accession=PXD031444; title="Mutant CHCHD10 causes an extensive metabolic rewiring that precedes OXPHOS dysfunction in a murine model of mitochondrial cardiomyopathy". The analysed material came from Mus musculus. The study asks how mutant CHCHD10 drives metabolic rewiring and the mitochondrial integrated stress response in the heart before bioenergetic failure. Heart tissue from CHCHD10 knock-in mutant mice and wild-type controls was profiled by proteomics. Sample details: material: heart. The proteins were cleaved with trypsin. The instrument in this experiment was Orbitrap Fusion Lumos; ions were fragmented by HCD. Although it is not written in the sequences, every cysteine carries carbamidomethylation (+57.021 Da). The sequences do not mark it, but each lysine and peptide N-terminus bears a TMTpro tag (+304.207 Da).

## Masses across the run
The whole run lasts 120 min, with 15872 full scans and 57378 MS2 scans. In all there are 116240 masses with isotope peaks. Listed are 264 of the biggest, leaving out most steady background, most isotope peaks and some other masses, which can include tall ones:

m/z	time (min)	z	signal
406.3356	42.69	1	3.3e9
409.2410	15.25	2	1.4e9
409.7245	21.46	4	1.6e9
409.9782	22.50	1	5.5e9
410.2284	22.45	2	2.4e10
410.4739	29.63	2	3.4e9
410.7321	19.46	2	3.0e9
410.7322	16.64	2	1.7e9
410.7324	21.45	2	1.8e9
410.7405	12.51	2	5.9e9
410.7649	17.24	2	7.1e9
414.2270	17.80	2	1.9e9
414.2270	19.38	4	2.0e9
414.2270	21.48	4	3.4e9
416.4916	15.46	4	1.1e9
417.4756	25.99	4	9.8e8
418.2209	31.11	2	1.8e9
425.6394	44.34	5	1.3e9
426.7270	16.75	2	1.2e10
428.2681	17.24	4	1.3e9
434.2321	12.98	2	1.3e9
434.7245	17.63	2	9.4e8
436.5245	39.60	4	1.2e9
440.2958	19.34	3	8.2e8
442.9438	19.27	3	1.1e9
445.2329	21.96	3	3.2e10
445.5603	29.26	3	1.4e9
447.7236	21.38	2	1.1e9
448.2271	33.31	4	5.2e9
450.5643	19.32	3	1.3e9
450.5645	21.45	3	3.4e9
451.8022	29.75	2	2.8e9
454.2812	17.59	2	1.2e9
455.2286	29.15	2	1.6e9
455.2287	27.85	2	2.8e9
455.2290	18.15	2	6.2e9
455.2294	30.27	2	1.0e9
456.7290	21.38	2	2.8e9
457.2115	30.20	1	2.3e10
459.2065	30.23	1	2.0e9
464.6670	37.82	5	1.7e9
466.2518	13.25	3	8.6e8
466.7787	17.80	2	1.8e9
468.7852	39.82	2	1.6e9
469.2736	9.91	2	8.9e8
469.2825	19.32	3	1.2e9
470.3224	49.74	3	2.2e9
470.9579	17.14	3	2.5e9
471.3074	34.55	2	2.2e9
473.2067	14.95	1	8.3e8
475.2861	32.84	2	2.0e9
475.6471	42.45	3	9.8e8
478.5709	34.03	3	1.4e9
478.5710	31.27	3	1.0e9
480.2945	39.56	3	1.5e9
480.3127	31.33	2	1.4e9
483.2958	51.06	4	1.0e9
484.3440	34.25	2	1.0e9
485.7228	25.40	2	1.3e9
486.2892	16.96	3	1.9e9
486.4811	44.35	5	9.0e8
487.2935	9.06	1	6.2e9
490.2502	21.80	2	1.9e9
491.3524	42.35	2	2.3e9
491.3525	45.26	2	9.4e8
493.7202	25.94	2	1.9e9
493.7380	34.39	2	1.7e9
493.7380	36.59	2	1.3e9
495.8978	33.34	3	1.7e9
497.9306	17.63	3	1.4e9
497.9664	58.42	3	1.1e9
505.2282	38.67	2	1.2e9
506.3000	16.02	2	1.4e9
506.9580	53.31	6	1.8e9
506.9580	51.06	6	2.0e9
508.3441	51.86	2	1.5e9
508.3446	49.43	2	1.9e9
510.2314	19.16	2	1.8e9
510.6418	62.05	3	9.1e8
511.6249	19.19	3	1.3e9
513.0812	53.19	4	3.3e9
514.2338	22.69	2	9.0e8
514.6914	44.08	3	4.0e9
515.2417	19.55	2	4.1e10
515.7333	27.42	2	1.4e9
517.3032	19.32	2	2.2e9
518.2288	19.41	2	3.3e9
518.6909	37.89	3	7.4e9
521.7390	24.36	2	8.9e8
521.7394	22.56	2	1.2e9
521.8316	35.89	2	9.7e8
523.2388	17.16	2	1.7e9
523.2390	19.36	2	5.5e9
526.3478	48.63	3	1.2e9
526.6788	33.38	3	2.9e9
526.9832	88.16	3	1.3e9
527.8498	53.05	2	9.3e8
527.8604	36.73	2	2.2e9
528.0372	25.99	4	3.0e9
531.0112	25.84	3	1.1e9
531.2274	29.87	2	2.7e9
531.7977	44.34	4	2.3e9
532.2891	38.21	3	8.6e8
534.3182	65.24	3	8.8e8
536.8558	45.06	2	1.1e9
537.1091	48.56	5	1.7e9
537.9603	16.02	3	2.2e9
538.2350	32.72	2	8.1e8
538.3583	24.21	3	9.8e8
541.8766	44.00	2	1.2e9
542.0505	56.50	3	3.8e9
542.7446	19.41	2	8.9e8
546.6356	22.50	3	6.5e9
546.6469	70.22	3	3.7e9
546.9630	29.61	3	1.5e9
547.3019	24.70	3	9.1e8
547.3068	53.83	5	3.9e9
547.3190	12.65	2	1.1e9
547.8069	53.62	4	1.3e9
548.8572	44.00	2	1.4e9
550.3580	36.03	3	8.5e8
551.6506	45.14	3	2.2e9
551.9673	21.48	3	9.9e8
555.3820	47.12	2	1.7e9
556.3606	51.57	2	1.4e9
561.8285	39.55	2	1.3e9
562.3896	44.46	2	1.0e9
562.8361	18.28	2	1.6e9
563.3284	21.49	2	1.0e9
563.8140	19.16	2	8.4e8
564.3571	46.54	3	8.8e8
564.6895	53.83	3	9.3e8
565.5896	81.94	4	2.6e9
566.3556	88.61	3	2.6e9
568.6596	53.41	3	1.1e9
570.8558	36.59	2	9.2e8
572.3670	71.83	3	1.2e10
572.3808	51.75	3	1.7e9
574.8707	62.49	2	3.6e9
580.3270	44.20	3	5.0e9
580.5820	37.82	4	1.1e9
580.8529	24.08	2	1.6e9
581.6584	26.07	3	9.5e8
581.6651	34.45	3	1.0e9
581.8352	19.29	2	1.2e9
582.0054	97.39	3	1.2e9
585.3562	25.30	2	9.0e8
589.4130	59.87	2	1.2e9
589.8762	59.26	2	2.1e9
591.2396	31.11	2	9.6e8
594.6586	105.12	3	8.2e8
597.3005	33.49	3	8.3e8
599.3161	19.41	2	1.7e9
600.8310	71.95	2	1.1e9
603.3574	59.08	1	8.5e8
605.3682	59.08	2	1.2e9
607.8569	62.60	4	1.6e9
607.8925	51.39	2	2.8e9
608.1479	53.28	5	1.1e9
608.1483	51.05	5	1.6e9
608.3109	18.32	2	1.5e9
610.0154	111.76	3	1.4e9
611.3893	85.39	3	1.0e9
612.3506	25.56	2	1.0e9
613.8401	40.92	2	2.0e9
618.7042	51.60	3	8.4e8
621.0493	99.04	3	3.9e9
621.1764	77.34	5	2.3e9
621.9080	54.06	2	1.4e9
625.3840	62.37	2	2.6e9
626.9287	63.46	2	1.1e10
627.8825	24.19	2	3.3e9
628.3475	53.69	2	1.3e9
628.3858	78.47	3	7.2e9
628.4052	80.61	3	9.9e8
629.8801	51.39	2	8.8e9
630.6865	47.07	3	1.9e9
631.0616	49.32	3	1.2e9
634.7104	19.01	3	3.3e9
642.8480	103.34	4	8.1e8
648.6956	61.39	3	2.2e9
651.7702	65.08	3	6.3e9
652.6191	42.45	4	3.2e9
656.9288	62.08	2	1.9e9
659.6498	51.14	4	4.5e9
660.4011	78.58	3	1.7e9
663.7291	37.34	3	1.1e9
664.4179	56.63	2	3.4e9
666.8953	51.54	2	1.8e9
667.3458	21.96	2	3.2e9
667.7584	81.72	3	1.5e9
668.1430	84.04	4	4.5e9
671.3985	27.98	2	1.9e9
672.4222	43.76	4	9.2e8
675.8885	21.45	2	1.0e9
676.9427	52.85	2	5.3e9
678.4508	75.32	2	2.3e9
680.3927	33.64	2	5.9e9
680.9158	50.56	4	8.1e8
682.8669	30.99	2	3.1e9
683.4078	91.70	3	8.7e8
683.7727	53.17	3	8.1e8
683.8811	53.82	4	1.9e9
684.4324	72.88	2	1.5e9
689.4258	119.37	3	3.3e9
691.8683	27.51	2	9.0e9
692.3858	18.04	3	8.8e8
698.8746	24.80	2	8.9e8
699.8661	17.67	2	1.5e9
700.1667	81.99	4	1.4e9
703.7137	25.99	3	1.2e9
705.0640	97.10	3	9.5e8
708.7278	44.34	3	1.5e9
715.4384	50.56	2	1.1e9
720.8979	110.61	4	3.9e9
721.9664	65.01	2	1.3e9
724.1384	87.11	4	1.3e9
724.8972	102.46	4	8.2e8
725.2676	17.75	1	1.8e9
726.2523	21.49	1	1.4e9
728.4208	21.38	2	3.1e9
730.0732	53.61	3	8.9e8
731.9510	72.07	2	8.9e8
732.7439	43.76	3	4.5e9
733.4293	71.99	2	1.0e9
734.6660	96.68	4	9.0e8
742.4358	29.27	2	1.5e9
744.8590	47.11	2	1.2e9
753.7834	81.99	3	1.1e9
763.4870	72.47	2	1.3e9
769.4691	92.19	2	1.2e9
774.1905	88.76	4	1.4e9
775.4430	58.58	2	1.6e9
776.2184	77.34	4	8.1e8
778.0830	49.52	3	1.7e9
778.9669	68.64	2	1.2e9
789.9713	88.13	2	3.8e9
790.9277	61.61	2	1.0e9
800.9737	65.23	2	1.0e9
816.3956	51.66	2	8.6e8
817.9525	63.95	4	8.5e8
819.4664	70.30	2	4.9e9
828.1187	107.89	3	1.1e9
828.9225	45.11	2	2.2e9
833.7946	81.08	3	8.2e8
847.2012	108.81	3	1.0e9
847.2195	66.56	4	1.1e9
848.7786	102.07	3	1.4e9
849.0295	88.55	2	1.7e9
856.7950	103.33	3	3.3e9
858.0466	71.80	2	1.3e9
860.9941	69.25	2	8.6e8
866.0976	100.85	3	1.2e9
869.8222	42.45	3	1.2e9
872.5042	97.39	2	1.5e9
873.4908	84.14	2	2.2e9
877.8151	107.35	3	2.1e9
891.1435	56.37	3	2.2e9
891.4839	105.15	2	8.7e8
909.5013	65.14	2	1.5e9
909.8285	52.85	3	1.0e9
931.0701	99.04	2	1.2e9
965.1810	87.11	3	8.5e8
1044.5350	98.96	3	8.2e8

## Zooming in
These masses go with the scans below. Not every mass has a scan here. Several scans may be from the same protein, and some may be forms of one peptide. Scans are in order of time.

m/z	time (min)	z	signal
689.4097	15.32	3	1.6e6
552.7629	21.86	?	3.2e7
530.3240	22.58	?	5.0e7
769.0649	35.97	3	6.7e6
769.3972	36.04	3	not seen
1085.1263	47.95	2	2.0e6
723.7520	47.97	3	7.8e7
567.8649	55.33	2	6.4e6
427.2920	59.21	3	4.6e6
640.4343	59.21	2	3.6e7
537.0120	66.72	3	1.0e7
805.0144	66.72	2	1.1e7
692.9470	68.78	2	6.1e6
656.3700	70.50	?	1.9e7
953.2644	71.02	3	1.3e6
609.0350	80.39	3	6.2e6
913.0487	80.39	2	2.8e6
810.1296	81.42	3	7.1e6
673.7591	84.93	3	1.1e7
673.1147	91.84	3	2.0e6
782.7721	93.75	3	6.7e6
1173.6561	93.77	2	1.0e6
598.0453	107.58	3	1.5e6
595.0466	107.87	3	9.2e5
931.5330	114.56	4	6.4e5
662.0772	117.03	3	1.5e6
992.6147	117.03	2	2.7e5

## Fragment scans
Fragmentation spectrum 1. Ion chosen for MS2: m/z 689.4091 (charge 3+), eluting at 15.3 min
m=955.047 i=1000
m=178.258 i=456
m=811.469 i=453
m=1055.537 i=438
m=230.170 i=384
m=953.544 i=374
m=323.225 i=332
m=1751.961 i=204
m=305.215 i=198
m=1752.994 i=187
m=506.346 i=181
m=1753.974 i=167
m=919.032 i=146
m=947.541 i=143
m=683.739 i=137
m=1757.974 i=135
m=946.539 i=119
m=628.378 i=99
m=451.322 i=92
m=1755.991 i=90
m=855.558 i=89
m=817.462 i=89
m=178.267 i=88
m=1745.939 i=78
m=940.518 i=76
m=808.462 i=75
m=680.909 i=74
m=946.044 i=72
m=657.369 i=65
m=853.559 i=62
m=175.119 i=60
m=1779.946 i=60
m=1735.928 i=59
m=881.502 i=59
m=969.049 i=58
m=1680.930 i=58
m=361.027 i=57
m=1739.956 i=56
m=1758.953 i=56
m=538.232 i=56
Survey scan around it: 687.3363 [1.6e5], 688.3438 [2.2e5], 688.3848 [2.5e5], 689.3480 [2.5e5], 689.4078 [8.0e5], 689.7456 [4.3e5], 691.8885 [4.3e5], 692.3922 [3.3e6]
What each peak is: -
Leading candidate: no confident match

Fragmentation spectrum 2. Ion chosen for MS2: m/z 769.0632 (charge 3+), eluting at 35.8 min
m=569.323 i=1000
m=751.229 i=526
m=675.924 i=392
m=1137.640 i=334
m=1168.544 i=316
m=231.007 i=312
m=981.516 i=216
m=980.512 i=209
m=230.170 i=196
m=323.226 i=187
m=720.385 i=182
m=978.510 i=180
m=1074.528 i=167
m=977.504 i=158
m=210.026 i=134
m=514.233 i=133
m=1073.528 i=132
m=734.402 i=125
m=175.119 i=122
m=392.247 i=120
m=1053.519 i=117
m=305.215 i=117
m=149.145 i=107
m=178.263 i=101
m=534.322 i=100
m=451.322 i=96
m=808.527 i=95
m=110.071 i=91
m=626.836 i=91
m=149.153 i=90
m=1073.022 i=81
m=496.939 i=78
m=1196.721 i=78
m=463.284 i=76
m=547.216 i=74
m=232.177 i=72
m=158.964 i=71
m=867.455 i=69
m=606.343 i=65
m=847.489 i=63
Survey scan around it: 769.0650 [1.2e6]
What each peak is:
175.119	y1 +R
1137.640	y7
569.323	y7²⁺
626.836	y8²⁺ +D
392.247	b1 +S
463.284	b2 +A
534.322	b3 +A
720.385	b5 +GE
867.455	b6 +F
1053.519	b8 +AD
1168.544	b9 +D
305.215	intact tag
Leading candidate: SAAGEFADDPCSSVKR (high)
Protein: Catenin alpha-1 (Ctnna1, P26231)

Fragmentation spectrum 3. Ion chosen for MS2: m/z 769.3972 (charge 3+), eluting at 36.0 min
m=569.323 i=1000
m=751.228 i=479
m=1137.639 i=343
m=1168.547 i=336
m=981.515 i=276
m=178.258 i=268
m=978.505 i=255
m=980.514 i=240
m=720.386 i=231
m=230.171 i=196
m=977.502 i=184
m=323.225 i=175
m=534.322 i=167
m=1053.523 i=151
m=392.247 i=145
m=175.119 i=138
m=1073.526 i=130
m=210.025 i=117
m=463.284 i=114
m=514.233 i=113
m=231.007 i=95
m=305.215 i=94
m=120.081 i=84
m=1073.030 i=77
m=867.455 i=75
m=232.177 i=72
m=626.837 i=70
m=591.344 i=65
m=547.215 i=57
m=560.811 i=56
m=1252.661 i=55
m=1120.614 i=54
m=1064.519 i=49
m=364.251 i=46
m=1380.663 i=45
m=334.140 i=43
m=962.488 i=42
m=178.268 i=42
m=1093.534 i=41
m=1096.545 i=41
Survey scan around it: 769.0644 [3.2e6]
What each peak is:
175.119	y1 +R
1137.639	y7
569.323	y7²⁺
1252.661	y8 +D
626.837	y8²⁺
392.247	b1 +S
463.284	b2 +A
534.322	b3 +A
591.344	b4 +G
720.386	b5 +E
867.455	b6 +F
1053.523	b8 +AD
1168.547	b9 +D
1120.614	y7-NH3
560.811	y7-NH3²⁺
364.251	a1
334.140	internal GEF
120.081	immonium F
305.215	intact tag
Leading candidate: SAAGEFADDPCSSVKR as its M+1 isotope (high)
Protein: Catenin alpha-1 (Ctnna1, P26231)

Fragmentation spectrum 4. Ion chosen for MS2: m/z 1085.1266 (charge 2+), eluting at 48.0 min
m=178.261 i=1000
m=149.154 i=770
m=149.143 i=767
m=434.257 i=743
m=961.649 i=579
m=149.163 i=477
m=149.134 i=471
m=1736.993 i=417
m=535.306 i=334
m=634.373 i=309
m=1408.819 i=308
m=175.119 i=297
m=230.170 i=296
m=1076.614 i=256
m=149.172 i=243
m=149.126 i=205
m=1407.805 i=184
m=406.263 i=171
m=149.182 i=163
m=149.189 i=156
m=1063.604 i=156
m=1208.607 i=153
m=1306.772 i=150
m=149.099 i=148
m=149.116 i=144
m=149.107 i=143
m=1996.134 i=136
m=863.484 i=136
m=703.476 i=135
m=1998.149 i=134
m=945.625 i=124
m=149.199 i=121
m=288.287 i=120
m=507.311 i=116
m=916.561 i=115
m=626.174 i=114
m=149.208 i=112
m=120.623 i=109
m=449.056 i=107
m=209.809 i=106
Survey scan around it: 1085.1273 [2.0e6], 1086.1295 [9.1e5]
What each peak is:
175.119	y1 +R
961.649	y5
1306.772	y8 +TED
1407.805	y9 +T
434.257	b1 +E
535.306	b2 +T
634.373	b3 +V
863.484	b5 +QT
1208.607	b8 +TED
703.476	y3-NH3
406.263	a1
507.311	a2
1076.614	parent-NH3²⁺
1408.819	y9 M+1
Leading candidate: ETVQTTEDQILKR (high)
Protein: Vinculin (Vcl, Q64727)

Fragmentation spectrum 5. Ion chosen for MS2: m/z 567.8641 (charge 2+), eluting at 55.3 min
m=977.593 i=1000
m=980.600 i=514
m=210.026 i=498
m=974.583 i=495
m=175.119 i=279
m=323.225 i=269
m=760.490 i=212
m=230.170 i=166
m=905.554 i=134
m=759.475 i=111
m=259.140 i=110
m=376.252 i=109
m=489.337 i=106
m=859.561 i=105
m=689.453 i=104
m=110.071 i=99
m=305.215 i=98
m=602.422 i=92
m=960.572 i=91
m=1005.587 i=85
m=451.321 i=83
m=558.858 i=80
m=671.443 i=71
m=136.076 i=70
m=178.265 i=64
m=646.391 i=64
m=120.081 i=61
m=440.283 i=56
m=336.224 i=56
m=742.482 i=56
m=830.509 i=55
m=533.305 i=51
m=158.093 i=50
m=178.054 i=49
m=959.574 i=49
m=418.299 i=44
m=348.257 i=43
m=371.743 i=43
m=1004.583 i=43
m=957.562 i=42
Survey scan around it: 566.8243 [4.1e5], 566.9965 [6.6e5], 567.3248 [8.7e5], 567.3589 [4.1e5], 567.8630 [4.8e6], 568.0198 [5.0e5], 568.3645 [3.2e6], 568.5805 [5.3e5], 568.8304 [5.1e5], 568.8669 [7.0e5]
What each peak is:
175.119	y1 +R
533.305	y5
646.391	y6 +L
759.475	y7 +L
376.252	b1 +A
489.337	b2 +L
602.422	b3 +L
689.453	b4 +S
760.490	b5 +A
859.561	b6 +V
158.093	y1-NH3
259.140	y2-NH3
671.443	b4-H2O
742.482	b5-H2O
348.257	a1
558.858	parent-H2O²⁺
305.215	intact tag
Leading candidate: ALLSAVTR (high)
Protein: Catenin alpha-1 (Ctnna1, P26231) (or a close relative)

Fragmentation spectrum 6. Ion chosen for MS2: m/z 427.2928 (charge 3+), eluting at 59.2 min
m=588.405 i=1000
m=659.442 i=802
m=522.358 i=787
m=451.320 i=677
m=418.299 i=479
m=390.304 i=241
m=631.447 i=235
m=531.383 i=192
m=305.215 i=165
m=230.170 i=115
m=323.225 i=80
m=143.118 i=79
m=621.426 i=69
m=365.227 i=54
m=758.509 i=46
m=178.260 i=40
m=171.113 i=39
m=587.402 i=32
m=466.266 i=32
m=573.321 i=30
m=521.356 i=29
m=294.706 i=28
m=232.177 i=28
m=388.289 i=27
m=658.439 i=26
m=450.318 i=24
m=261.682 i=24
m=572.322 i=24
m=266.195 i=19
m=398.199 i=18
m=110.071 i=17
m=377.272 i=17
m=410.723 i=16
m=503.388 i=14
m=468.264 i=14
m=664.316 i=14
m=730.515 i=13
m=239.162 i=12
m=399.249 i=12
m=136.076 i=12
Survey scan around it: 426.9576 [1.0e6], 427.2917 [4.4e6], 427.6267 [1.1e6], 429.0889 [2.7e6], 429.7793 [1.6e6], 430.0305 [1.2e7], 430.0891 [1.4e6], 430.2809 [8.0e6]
What each peak is:
451.320	y1 +K
522.358	y2 +A
261.682	y2²⁺
621.426	y3 +V
418.299	b1 +I
531.383	b2 +L
588.405	b3 +G
659.442	b4 +A
758.509	b5 +V
390.304	a1
503.388	a2
631.447	a4
730.515	a5
143.118	internal LG-CO
171.113	internal LG
305.215	intact tag
Leading candidate: ILGAVAK (high)
Protein: Vinculin (Vcl, Q64727)

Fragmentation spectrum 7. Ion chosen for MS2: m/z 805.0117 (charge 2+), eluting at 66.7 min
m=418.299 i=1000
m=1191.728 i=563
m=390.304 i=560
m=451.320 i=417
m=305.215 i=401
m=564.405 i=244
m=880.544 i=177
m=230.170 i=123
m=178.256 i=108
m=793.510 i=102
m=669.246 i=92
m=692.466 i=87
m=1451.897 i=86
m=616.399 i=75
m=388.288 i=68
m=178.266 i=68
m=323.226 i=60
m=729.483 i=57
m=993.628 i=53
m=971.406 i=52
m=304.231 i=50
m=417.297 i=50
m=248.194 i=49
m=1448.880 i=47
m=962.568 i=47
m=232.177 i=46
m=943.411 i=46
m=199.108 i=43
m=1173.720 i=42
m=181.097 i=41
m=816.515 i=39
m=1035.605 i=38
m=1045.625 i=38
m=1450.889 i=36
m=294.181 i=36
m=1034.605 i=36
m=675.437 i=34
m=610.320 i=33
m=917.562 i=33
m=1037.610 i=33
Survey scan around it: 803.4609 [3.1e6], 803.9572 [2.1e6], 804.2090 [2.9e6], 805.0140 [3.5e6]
What each peak is:
451.320	y1 +K
564.405	y2 +L
692.466	y3 +Q
793.510	y4 +T
880.544	y5 +S
993.628	y6 +I
1191.728	y8 +PT
418.299	b1 +I
616.399	b3 +PT
729.483	b4 +I
816.515	b5 +S
917.562	b6 +T
1045.625	b7 +Q
675.437	y3-NH3
1173.720	y8-H2O
390.304	a1
181.097	internal PT-H2O
199.108	internal PT
305.215	intact tag
Leading candidate: IPTISTQLK (high)
Protein: Vinculin (Vcl, Q64727)

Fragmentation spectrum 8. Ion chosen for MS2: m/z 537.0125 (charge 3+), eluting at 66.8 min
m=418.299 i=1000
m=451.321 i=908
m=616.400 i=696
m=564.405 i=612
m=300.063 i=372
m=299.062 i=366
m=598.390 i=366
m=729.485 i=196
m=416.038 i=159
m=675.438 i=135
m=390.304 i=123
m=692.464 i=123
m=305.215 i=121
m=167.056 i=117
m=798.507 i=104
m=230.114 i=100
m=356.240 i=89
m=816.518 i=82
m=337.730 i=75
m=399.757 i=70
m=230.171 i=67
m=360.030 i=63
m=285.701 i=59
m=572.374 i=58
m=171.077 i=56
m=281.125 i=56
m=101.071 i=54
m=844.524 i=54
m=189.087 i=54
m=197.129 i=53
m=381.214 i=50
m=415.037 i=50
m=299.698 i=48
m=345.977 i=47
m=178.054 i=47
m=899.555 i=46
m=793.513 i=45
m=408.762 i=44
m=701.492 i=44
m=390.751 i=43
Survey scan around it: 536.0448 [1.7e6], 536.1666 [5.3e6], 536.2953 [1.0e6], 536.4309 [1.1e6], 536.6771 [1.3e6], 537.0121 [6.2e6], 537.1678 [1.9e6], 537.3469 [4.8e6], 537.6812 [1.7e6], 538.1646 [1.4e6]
Same neutral mass as scan 7, at another charge and at about the same time. The peaks in common include that scan's b1, b3, b4, b5, y1, y2, y3 and y4.
What each peak is:
451.321	y1 +K
564.405	y2 +L
692.464	y3 +Q
793.513	y4 +T
418.299	b1 +I
616.400	b3 +PT
729.485	b4 +I
816.518	b5 +S
675.438	y3-NH3
598.390	b3-H2O
798.507	b5-H2O
899.555	b6-H2O
390.304	a1
701.492	a4
171.077	internal ST-H2O
189.087	internal ST
230.114	internal TQ
101.071	immonium Q
305.215	intact tag
Leading candidate: IPTISTQLK (high)
Protein: Vinculin (Vcl, Q64727)

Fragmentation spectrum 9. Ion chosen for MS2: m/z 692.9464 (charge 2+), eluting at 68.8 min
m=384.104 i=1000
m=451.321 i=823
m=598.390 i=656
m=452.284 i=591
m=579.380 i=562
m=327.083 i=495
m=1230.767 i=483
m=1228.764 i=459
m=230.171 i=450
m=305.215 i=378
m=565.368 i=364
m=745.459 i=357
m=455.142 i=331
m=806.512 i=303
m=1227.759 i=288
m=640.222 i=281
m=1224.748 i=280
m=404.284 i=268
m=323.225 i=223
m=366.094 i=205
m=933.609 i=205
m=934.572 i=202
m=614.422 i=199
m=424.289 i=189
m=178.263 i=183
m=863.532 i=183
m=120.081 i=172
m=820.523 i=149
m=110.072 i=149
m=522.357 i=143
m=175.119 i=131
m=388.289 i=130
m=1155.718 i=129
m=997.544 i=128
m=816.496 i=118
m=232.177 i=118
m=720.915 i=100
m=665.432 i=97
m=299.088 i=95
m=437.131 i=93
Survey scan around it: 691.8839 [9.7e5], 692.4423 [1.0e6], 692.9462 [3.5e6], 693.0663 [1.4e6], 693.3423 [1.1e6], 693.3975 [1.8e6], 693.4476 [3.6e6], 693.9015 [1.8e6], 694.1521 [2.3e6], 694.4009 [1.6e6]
What each peak is:
451.321	y1 +K
522.357	y2 +A
579.380	y3 +G
820.523	y5 +QL
933.609	y6 +L
452.284	b1 +F
565.368	b2 +L
806.512	b4 +QL
863.532	b5 +G
934.572	b6 +A
424.289	a1
665.432	a3
120.081	immonium F
305.215	intact tag
Leading candidate: FLQLGAK (fairly high)
Protein: Mitochondrial inner membrane m-AAA protease component paraplegin (Spg7, Q3ULF4)

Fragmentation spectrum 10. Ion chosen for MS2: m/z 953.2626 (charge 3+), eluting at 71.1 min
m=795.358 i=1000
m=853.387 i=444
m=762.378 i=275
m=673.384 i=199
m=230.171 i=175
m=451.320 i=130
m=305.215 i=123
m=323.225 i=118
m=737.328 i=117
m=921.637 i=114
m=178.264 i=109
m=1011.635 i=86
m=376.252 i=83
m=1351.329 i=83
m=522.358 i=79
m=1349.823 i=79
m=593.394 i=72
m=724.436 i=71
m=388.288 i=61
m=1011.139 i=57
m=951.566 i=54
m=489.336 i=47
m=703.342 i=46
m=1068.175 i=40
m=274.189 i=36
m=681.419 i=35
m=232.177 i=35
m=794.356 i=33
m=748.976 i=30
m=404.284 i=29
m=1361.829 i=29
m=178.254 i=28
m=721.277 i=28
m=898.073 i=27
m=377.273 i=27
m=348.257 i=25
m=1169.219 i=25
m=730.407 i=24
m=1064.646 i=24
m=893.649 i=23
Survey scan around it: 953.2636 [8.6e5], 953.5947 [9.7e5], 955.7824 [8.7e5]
What each peak is:
451.320	y1 +K
522.358	y2 +A
593.394	y3 +A
724.436	y4 +M
951.566	y6 +NI
1064.646	y7 +L
748.976	y8²⁺ +K
376.252	b1 +A
489.336	b2 +L
921.637	b3 +K
1361.829	b7
681.419	b7²⁺
1011.139	b10²⁺ +KLN
348.257	a1
893.649	a3
305.215	intact tag
1011.635	b10²⁺ M+1
Leading candidate: ALKPEVDKLNIMAAK (high)
Protein: Catenin alpha-1 (Ctnna1, P26231)

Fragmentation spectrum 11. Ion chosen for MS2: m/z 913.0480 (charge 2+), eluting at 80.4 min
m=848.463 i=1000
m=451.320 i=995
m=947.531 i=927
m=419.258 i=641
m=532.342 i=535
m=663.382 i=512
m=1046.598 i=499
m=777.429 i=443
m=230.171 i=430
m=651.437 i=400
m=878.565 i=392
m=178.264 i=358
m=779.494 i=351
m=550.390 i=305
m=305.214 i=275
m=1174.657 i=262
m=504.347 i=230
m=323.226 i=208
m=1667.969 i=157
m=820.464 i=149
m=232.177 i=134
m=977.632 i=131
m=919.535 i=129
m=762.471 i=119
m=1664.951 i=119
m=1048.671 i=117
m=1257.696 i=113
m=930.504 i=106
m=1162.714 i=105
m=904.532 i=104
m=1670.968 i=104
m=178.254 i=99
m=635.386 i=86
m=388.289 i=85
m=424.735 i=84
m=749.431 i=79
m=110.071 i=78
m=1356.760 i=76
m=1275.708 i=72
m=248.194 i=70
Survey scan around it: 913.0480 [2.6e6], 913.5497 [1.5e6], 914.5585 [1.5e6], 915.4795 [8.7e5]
What each peak is:
451.320	y1 +K
550.390	y2 +V
651.437	y3 +T
779.494	y4 +Q
878.565	y5 +V
977.632	y6 +V
1048.671	y7 +A
1162.714	y8 +N
419.258	b1 +N
532.342	b2 +L
663.382	b3 +M
777.429	b4 +N
848.463	b5 +A
947.531	b6 +V
1046.598	b7 +V
1174.657	b8 +Q
1275.708	b9 +T
762.471	y4-NH3
930.504	b6-NH3
1257.696	b9-H2O
1356.760	b10-H2O
504.347	a2
635.386	a3
749.431	a4
820.464	a5
919.535	a6
904.532	parent-NH3²⁺
305.214	intact tag
Leading candidate: NLMNAVVQTVK (high)
Protein: Catenin alpha-1 (Ctnna1, P26231) (or a close relative)

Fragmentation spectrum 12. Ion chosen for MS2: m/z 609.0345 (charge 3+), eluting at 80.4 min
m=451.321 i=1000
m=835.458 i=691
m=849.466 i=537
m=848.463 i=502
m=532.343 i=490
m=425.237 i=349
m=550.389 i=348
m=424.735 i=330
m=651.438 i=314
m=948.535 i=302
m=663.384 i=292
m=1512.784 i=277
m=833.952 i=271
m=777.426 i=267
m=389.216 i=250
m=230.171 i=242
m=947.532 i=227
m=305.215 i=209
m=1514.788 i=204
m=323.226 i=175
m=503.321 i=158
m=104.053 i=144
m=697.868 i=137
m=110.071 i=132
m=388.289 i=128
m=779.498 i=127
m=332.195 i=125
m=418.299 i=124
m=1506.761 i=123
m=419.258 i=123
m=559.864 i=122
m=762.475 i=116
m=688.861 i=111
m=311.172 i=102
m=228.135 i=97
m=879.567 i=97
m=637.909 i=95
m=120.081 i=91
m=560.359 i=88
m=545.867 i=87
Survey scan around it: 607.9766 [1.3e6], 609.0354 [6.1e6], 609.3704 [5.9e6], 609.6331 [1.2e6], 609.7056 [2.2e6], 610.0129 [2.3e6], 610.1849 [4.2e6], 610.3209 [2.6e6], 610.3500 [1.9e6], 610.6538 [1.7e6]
Same neutral mass as scan 11, in a different charge state and at about the same time. The peaks in common include scan 11's b3, b4, b5, b6, y1, y2, y3 and y4.
What each peak is:
451.321	y1 +K
550.389	y2 +V
651.438	y3 +T
779.498	y4 +Q
419.258	b1 +N
532.343	b2 +L
663.384	b3 +M
777.426	b4 +N
848.463	b5 +A
947.532	b6 +V
762.475	y4-NH3
228.135	internal VQ
104.053	immonium M
305.215	intact tag
849.466	b5 M+1
Leading candidate: NLMNAVVQTVK (high)
Protein: Catenin alpha-1 (Ctnna1, P26231) (or a close relative)

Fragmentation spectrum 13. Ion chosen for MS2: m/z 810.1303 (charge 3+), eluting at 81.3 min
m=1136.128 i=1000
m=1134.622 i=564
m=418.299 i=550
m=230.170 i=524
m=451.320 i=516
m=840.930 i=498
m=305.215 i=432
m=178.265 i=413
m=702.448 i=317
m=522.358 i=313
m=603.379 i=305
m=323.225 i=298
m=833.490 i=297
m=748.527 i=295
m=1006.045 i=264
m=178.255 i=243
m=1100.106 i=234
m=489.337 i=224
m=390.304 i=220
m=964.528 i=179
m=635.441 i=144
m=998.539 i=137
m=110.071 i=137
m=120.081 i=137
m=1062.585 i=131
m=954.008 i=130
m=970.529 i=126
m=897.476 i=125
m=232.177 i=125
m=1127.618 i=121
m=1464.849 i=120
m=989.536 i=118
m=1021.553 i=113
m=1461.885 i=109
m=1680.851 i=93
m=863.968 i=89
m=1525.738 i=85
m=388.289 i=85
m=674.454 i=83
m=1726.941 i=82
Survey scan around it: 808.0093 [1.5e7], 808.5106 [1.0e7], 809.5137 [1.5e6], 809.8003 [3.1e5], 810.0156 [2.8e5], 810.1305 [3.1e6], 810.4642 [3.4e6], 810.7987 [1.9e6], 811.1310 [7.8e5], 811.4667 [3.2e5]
What each peak is:
451.320	y1 +K
522.358	y2 +A
635.441	y3 +L
748.527	y4 +L
1464.849	y10
1726.941	y12 +MM
863.968	y12²⁺
970.529	y14²⁺ +NV
1006.045	y15²⁺ +A
418.299	b1 +L
489.337	b2 +A
603.379	b3 +N
702.448	b4 +V
833.490	b5 +M
964.528	b6 +M
1021.553	b7 +G
1680.851	b12
840.930	b12²⁺
897.476	b13²⁺ +L
954.008	b14²⁺ +L
989.536	b15²⁺ +A
390.304	a1
674.454	a4
305.215	intact tag
Leading candidate: LANVMMGPYRQDLLAK (high)
Protein: Vinculin (Vcl, Q64727)

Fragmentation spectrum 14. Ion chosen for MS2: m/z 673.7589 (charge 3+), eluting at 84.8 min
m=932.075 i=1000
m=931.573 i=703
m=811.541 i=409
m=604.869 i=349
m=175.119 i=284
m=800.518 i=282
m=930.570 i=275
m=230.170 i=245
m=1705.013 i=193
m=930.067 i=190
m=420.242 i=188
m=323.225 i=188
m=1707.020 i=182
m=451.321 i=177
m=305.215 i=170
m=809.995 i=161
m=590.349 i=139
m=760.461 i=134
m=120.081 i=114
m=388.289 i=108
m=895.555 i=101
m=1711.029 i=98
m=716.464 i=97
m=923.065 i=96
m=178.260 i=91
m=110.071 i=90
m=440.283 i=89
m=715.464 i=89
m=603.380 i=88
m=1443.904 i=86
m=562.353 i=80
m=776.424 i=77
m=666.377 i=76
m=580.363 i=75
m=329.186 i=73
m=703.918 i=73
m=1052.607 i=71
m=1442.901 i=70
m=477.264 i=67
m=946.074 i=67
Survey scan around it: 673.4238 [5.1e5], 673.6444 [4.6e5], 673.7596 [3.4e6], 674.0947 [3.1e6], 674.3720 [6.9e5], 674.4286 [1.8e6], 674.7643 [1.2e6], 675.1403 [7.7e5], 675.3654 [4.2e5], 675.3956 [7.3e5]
What each peak is:
175.119	y1 +R
811.541	y7
715.464	y9²⁺ +WK
800.518	y11²⁺ +GI
420.242	b1 +D
477.264	b2 +G
590.349	b3 +I
776.424	b4 +W
604.869	b5²⁺ +K
703.918	b7²⁺ +PT
760.461	b8²⁺ +L
809.995	b9²⁺ +V
562.353	a3
305.215	intact tag
Leading candidate: DGIWKPTLVILR (high)
Protein: Actin-related protein 2/3 complex subunit 1A (Arpc1a, Q9R0Q6)

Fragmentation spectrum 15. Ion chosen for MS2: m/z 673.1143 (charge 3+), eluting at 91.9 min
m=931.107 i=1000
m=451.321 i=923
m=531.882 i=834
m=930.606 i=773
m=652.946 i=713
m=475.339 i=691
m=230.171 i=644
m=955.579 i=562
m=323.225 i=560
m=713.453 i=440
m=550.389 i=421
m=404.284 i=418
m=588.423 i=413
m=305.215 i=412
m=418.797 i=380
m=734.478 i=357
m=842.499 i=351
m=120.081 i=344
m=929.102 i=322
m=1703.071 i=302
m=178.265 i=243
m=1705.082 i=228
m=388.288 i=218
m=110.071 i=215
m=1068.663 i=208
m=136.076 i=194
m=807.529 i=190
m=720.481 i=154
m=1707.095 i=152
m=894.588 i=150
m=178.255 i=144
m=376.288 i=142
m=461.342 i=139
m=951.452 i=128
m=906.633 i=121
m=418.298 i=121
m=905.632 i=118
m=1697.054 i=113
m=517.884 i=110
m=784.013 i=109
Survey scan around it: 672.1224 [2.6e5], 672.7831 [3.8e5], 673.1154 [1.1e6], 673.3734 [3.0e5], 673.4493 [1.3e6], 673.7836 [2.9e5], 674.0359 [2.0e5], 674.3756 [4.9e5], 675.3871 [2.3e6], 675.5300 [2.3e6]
What each peak is:
451.321	y1 +K
550.389	y2 +V
713.453	y3 +Y
842.499	y4 +E
955.579	y5 +L
1068.663	y6 +I
807.529	y8²⁺ +KL
404.284	b1 +V
418.797	b2²⁺ +K
475.339	b3²⁺ +L
531.882	b4²⁺ +I
588.423	b5²⁺ +L
652.946	b6²⁺ +E
734.478	b7²⁺ +Y
784.013	b8²⁺ +V
376.288	a1
136.076	immonium Y
305.215	intact tag
Leading candidate: VKLILEYVK (high)
Protein: COP9 signalosome complex subunit 6 (Cops6, O88545)

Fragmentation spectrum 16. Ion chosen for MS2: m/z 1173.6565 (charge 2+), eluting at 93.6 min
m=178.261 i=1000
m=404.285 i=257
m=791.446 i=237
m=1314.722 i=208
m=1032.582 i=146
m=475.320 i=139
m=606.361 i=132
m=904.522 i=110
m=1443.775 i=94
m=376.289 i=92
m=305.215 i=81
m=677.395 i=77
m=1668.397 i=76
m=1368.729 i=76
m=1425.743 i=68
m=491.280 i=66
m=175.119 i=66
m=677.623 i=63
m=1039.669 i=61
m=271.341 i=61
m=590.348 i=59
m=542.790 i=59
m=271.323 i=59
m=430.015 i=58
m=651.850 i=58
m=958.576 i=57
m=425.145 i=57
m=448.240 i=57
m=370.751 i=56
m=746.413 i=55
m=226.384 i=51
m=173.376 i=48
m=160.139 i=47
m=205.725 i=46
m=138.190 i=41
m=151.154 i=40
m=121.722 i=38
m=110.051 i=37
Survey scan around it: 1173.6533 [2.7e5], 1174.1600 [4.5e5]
What each peak is:
175.119	y1 +R
746.413	y8
958.576	y10 +LV
1314.722	y13 +PQM
404.285	b1 +V
475.320	b2 +A
606.361	b3 +M
677.395	b4 +A
791.446	b5 +N
904.522	b6 +I
1032.582	b7 +Q
1425.743	y14-NH3
376.289	a1
305.215	intact tag
Leading candidate: VAMANIQPQMLVAGATSIAR (high)
Protein: Vinculin (Vcl, Q64727)

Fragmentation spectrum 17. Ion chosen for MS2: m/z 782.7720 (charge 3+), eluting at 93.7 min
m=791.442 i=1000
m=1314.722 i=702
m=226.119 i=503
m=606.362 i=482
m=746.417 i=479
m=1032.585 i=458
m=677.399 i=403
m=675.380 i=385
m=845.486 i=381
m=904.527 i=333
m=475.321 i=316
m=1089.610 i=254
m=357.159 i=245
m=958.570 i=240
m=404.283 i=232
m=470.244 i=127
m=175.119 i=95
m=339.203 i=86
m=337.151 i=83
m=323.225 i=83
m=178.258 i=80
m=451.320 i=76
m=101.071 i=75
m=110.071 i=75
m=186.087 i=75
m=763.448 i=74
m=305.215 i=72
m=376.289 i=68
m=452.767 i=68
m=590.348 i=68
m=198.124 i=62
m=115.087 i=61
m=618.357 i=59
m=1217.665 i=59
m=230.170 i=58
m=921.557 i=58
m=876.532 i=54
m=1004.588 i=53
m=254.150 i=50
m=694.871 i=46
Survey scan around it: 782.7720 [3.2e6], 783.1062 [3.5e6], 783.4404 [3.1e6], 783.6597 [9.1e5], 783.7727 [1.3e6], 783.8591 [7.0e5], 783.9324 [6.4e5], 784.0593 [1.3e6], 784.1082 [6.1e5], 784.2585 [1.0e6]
Same neutral mass as scan 16, in a different charge state and at about the same time. Recurring here: that scan's b4, b5, b6, b7, y1, y8, y10 and y13.
What each peak is:
175.119	y1 +R
618.357	y6
675.380	y7 +G
746.417	y8 +A
845.486	y9 +V
958.570	y10 +L
1089.610	y11 +M
1217.665	y12 +Q
1314.722	y13 +P
404.283	b1 +V
475.321	b2 +A
606.362	b3 +M
677.399	b4 +A
791.442	b5 +N
904.527	b6 +I
1032.585	b7 +Q
376.289	a1
763.448	a5
876.532	a6
1004.588	a7
186.087	internal AN
198.124	internal QP-CO
226.119	internal QP
339.203	internal IQP
357.159	internal PQM
470.244	internal PQML
101.071	immonium Q
305.215	intact tag
Leading candidate: VAMANIQPQMLVAGATSIAR (high)
Protein: Vinculin (Vcl, Q64727)

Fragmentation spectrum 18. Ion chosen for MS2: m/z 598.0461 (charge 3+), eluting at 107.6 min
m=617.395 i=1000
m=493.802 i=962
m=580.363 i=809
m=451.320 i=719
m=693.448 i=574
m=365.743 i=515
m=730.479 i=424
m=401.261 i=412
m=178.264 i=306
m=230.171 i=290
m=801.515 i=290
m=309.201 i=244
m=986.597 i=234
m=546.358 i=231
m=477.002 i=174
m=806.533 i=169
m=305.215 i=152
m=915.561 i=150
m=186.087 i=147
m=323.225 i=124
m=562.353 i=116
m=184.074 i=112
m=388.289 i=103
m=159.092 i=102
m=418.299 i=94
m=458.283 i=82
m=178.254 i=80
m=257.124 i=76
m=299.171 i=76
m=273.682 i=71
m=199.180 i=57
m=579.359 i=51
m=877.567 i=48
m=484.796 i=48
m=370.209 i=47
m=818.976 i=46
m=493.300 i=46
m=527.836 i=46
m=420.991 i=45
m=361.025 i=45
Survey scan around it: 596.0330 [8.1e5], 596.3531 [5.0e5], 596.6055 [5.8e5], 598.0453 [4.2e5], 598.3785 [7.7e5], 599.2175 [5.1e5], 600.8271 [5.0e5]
What each peak is:
451.320	y1 +K
580.363	y2 +E
693.448	y3 +L
806.533	y4 +L
877.567	y5 +A
418.299	b1 +L
546.358	b2 +Q
617.395	b3 +A
730.479	b4 +L
801.515	b5 +A
915.561	b6 +N
986.597	b7 +A
562.353	y2-H2O
186.087	internal AN
257.124	internal ANA
299.171	internal LAN
370.209	internal ALAN
305.215	intact tag
Leading candidate: LQALANALLEK (high)
Protein: Mitochondrial inner membrane m-AAA protease component paraplegin (Spg7, Q3ULF4)

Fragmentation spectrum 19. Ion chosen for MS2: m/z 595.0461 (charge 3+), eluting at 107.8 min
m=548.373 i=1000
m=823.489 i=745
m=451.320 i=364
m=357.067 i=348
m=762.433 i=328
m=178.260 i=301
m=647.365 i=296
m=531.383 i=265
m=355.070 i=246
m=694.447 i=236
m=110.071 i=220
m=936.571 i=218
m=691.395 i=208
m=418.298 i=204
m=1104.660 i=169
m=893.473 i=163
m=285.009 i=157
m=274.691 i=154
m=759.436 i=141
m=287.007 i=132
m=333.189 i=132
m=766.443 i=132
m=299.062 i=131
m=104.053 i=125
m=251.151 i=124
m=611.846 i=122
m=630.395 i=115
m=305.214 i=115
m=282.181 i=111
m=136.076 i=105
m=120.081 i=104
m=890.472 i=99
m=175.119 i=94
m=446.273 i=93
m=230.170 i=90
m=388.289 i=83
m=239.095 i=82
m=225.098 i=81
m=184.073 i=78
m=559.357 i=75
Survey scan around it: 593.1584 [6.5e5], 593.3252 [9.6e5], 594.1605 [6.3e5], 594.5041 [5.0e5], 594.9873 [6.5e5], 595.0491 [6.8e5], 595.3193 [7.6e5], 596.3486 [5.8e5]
What each peak is:
451.320	y1 +K
548.373	y2 +P
274.691	y2²⁺
418.298	b1 +L
531.383	b2 +L
694.447	b3 +Y
823.489	b4 +E
936.571	b5 +L
1104.660	b7-H2O
136.076	immonium Y
305.214	intact tag
Leading candidate: LLYELVSIPK (high)
Protein: Proteasome activator complex subunit 4 (Psme4, Q5SSW2)

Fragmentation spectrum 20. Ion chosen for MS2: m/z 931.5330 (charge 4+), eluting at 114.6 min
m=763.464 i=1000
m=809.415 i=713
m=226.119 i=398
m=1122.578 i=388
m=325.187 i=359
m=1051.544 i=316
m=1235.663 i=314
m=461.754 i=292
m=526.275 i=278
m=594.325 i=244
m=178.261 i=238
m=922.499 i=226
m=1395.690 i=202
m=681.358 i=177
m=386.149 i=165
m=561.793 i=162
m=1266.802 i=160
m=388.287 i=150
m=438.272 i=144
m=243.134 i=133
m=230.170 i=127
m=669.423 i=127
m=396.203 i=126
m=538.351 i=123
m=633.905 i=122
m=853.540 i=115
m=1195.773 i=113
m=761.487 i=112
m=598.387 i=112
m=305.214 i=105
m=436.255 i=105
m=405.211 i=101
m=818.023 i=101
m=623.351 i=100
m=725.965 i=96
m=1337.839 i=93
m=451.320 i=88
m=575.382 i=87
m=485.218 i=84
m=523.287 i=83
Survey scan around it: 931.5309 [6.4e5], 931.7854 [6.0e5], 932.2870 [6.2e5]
What each peak is:
451.320	y1 +K
538.351	y2 +S
763.464	y4 +PQ
1195.773	y5 +K
598.387	y5²⁺
1266.802	y6 +A
633.905	y6²⁺
1337.839	y7 +A
669.423	y7²⁺
725.965	y8²⁺ +L
761.487	y9²⁺ +A
818.023	y10²⁺ +L
853.540	y11²⁺ +A
436.255	b1 +M
523.287	b2 +S
594.325	b3 +A
681.358	b4 +S
809.415	b5 +Q
922.499	b6 +L
1051.544	b7 +E
1122.578	b8 +A
1235.663	b9 +L
1395.690	b10 +C
226.119	internal PQ
243.134	internal LE
325.187	internal PQV
386.149	internal CPQ
438.272	internal PQVI
485.218	internal CPQV
575.382	internal AAK
623.351	internal PQVINA
305.214	intact tag
Leading candidate: MSASQLEALCPQVINAALALAAKPQSK (high)
Protein: Catenin alpha-1 (Ctnna1, P26231)

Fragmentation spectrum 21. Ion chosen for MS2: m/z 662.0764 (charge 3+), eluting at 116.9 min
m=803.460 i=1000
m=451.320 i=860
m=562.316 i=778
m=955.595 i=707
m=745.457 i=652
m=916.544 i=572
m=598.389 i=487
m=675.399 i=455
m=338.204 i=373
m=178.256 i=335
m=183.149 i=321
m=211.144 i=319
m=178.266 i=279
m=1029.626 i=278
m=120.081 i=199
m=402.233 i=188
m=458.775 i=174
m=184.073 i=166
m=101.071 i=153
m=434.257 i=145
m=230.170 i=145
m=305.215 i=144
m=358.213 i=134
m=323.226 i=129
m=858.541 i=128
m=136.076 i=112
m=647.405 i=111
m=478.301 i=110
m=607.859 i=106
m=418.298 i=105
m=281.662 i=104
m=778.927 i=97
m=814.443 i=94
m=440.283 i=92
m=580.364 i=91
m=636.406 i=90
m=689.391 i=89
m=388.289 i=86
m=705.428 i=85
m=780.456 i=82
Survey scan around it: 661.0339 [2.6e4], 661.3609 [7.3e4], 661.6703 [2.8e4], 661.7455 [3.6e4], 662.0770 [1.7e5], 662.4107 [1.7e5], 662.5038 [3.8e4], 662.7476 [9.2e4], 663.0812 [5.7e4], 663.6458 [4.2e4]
What each peak is:
451.320	y1 +K
598.389	y2 +F
745.457	y3 +F
858.541	y4 +L
955.595	y5 +P
478.301	y5²⁺
434.257	b1 +E
562.316	b2 +Q
675.399	b3 +L
803.460	b4 +Q
916.544	b5 +L
1029.626	b6 +L
647.405	a3
183.149	internal LP-CO
211.144	internal LP
358.213	internal PLF
101.071	immonium Q
120.081	immonium F
305.215	intact tag
Leading candidate: EQLQLLPLFFK (high)
Protein: Proteasome activator complex subunit 4 (Psme4, Q5SSW2)

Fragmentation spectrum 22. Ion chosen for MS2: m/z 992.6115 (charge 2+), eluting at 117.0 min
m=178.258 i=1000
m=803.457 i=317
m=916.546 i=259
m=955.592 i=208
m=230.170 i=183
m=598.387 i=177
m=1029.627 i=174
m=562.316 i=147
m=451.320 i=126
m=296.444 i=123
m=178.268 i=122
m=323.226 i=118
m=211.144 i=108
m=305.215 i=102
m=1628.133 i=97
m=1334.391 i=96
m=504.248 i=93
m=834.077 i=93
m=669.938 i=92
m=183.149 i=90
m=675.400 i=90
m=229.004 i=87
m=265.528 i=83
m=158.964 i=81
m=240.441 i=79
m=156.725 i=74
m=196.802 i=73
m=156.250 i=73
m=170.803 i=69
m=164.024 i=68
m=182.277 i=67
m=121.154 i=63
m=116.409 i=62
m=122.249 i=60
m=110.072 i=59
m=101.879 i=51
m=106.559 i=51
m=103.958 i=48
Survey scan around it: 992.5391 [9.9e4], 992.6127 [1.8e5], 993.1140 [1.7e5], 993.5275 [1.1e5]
The same neutral mass as scan 21, at another charge and at about the same time. The peaks in common include scan 21's b2, b3, b4, b5, b6, y1, y2 and y5.
What each peak is:
451.320	y1 +K
598.387	y2 +F
955.592	y5 +PLF
562.316	b2 +EQ
675.400	b3 +L
803.457	b4 +Q
916.546	b5 +L
1029.627	b6 +L
305.215	intact tag
Leading candidate: EQLQLLPLFFK (high)
Protein: Proteasome activator complex subunit 4 (Psme4, Q5SSW2)

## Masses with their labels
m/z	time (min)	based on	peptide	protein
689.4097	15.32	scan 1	not assigned	-
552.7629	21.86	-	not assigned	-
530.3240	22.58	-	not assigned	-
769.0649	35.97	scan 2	SAAGEFADDPCSSVKR	Ctnna1
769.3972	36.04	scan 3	SAAGEFADDPCSSVKR as its M+1 isotope	Ctnna1
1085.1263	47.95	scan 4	ETVQTTEDQILKR	Vcl
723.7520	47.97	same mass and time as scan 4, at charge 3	ETVQTTEDQILKR	Vcl
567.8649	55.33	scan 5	ALLSAVTR	Ctnna1 (or a close relative)
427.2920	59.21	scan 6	ILGAVAK	Vcl
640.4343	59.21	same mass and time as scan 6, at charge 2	ILGAVAK	Vcl
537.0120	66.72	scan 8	IPTISTQLK	Vcl
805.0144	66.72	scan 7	IPTISTQLK	Vcl
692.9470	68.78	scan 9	FLQLGAK	Spg7
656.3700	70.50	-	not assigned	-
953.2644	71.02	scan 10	ALKPEVDKLNIMAAK	Ctnna1
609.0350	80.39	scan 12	NLMNAVVQTVK	Ctnna1 (or a close relative)
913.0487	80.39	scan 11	NLMNAVVQTVK	Ctnna1 (or a close relative)
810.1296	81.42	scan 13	LANVMMGPYRQDLLAK	Vcl
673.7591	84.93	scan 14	DGIWKPTLVILR	Arpc1a
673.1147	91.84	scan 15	VKLILEYVK	Cops6
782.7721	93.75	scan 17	VAMANIQPQMLVAGATSIAR	Vcl
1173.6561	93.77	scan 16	VAMANIQPQMLVAGATSIAR	Vcl
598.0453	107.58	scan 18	LQALANALLEK	Spg7
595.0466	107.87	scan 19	LLYELVSIPK	Psme4
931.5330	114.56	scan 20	MSASQLEALCPQVINAALALAAKPQSK	Ctnna1
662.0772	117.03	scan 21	EQLQLLPLFFK	Psme4
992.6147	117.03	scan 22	EQLQLLPLFFK	Psme4

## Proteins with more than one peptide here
- Scans 2, 3, 5, 10, 11, 12 and 20: 5 peptides of Catenin alpha-1 (Ctnna1, P26231). These scans cover residues 106-121, 130-137, 179-193, 452-478 and 824-834 of its 906 residues. 2 of the peptides could also come from a close relative.
- Scans 4, 6, 7, 8, 13, 16 and 17: 5 peptides of Vinculin (Vcl, Q64727). These scans cover residues 60-72, 529-544, 739-758, 824-830 and 988-996 of its 1066 residues.
- Scans 9 and 18: 2 peptides of Mitochondrial inner membrane m-AAA protease component paraplegin (Spg7, Q3ULF4). These scans cover residues 334-340 and 725-735 of its 781 residues.
- Scans 19, 21 and 22: 2 peptides of Proteasome activator complex subunit 4 (Psme4, Q5SSW2). These scans cover residues 101-110 and 1595-1605 of its 1843 residues.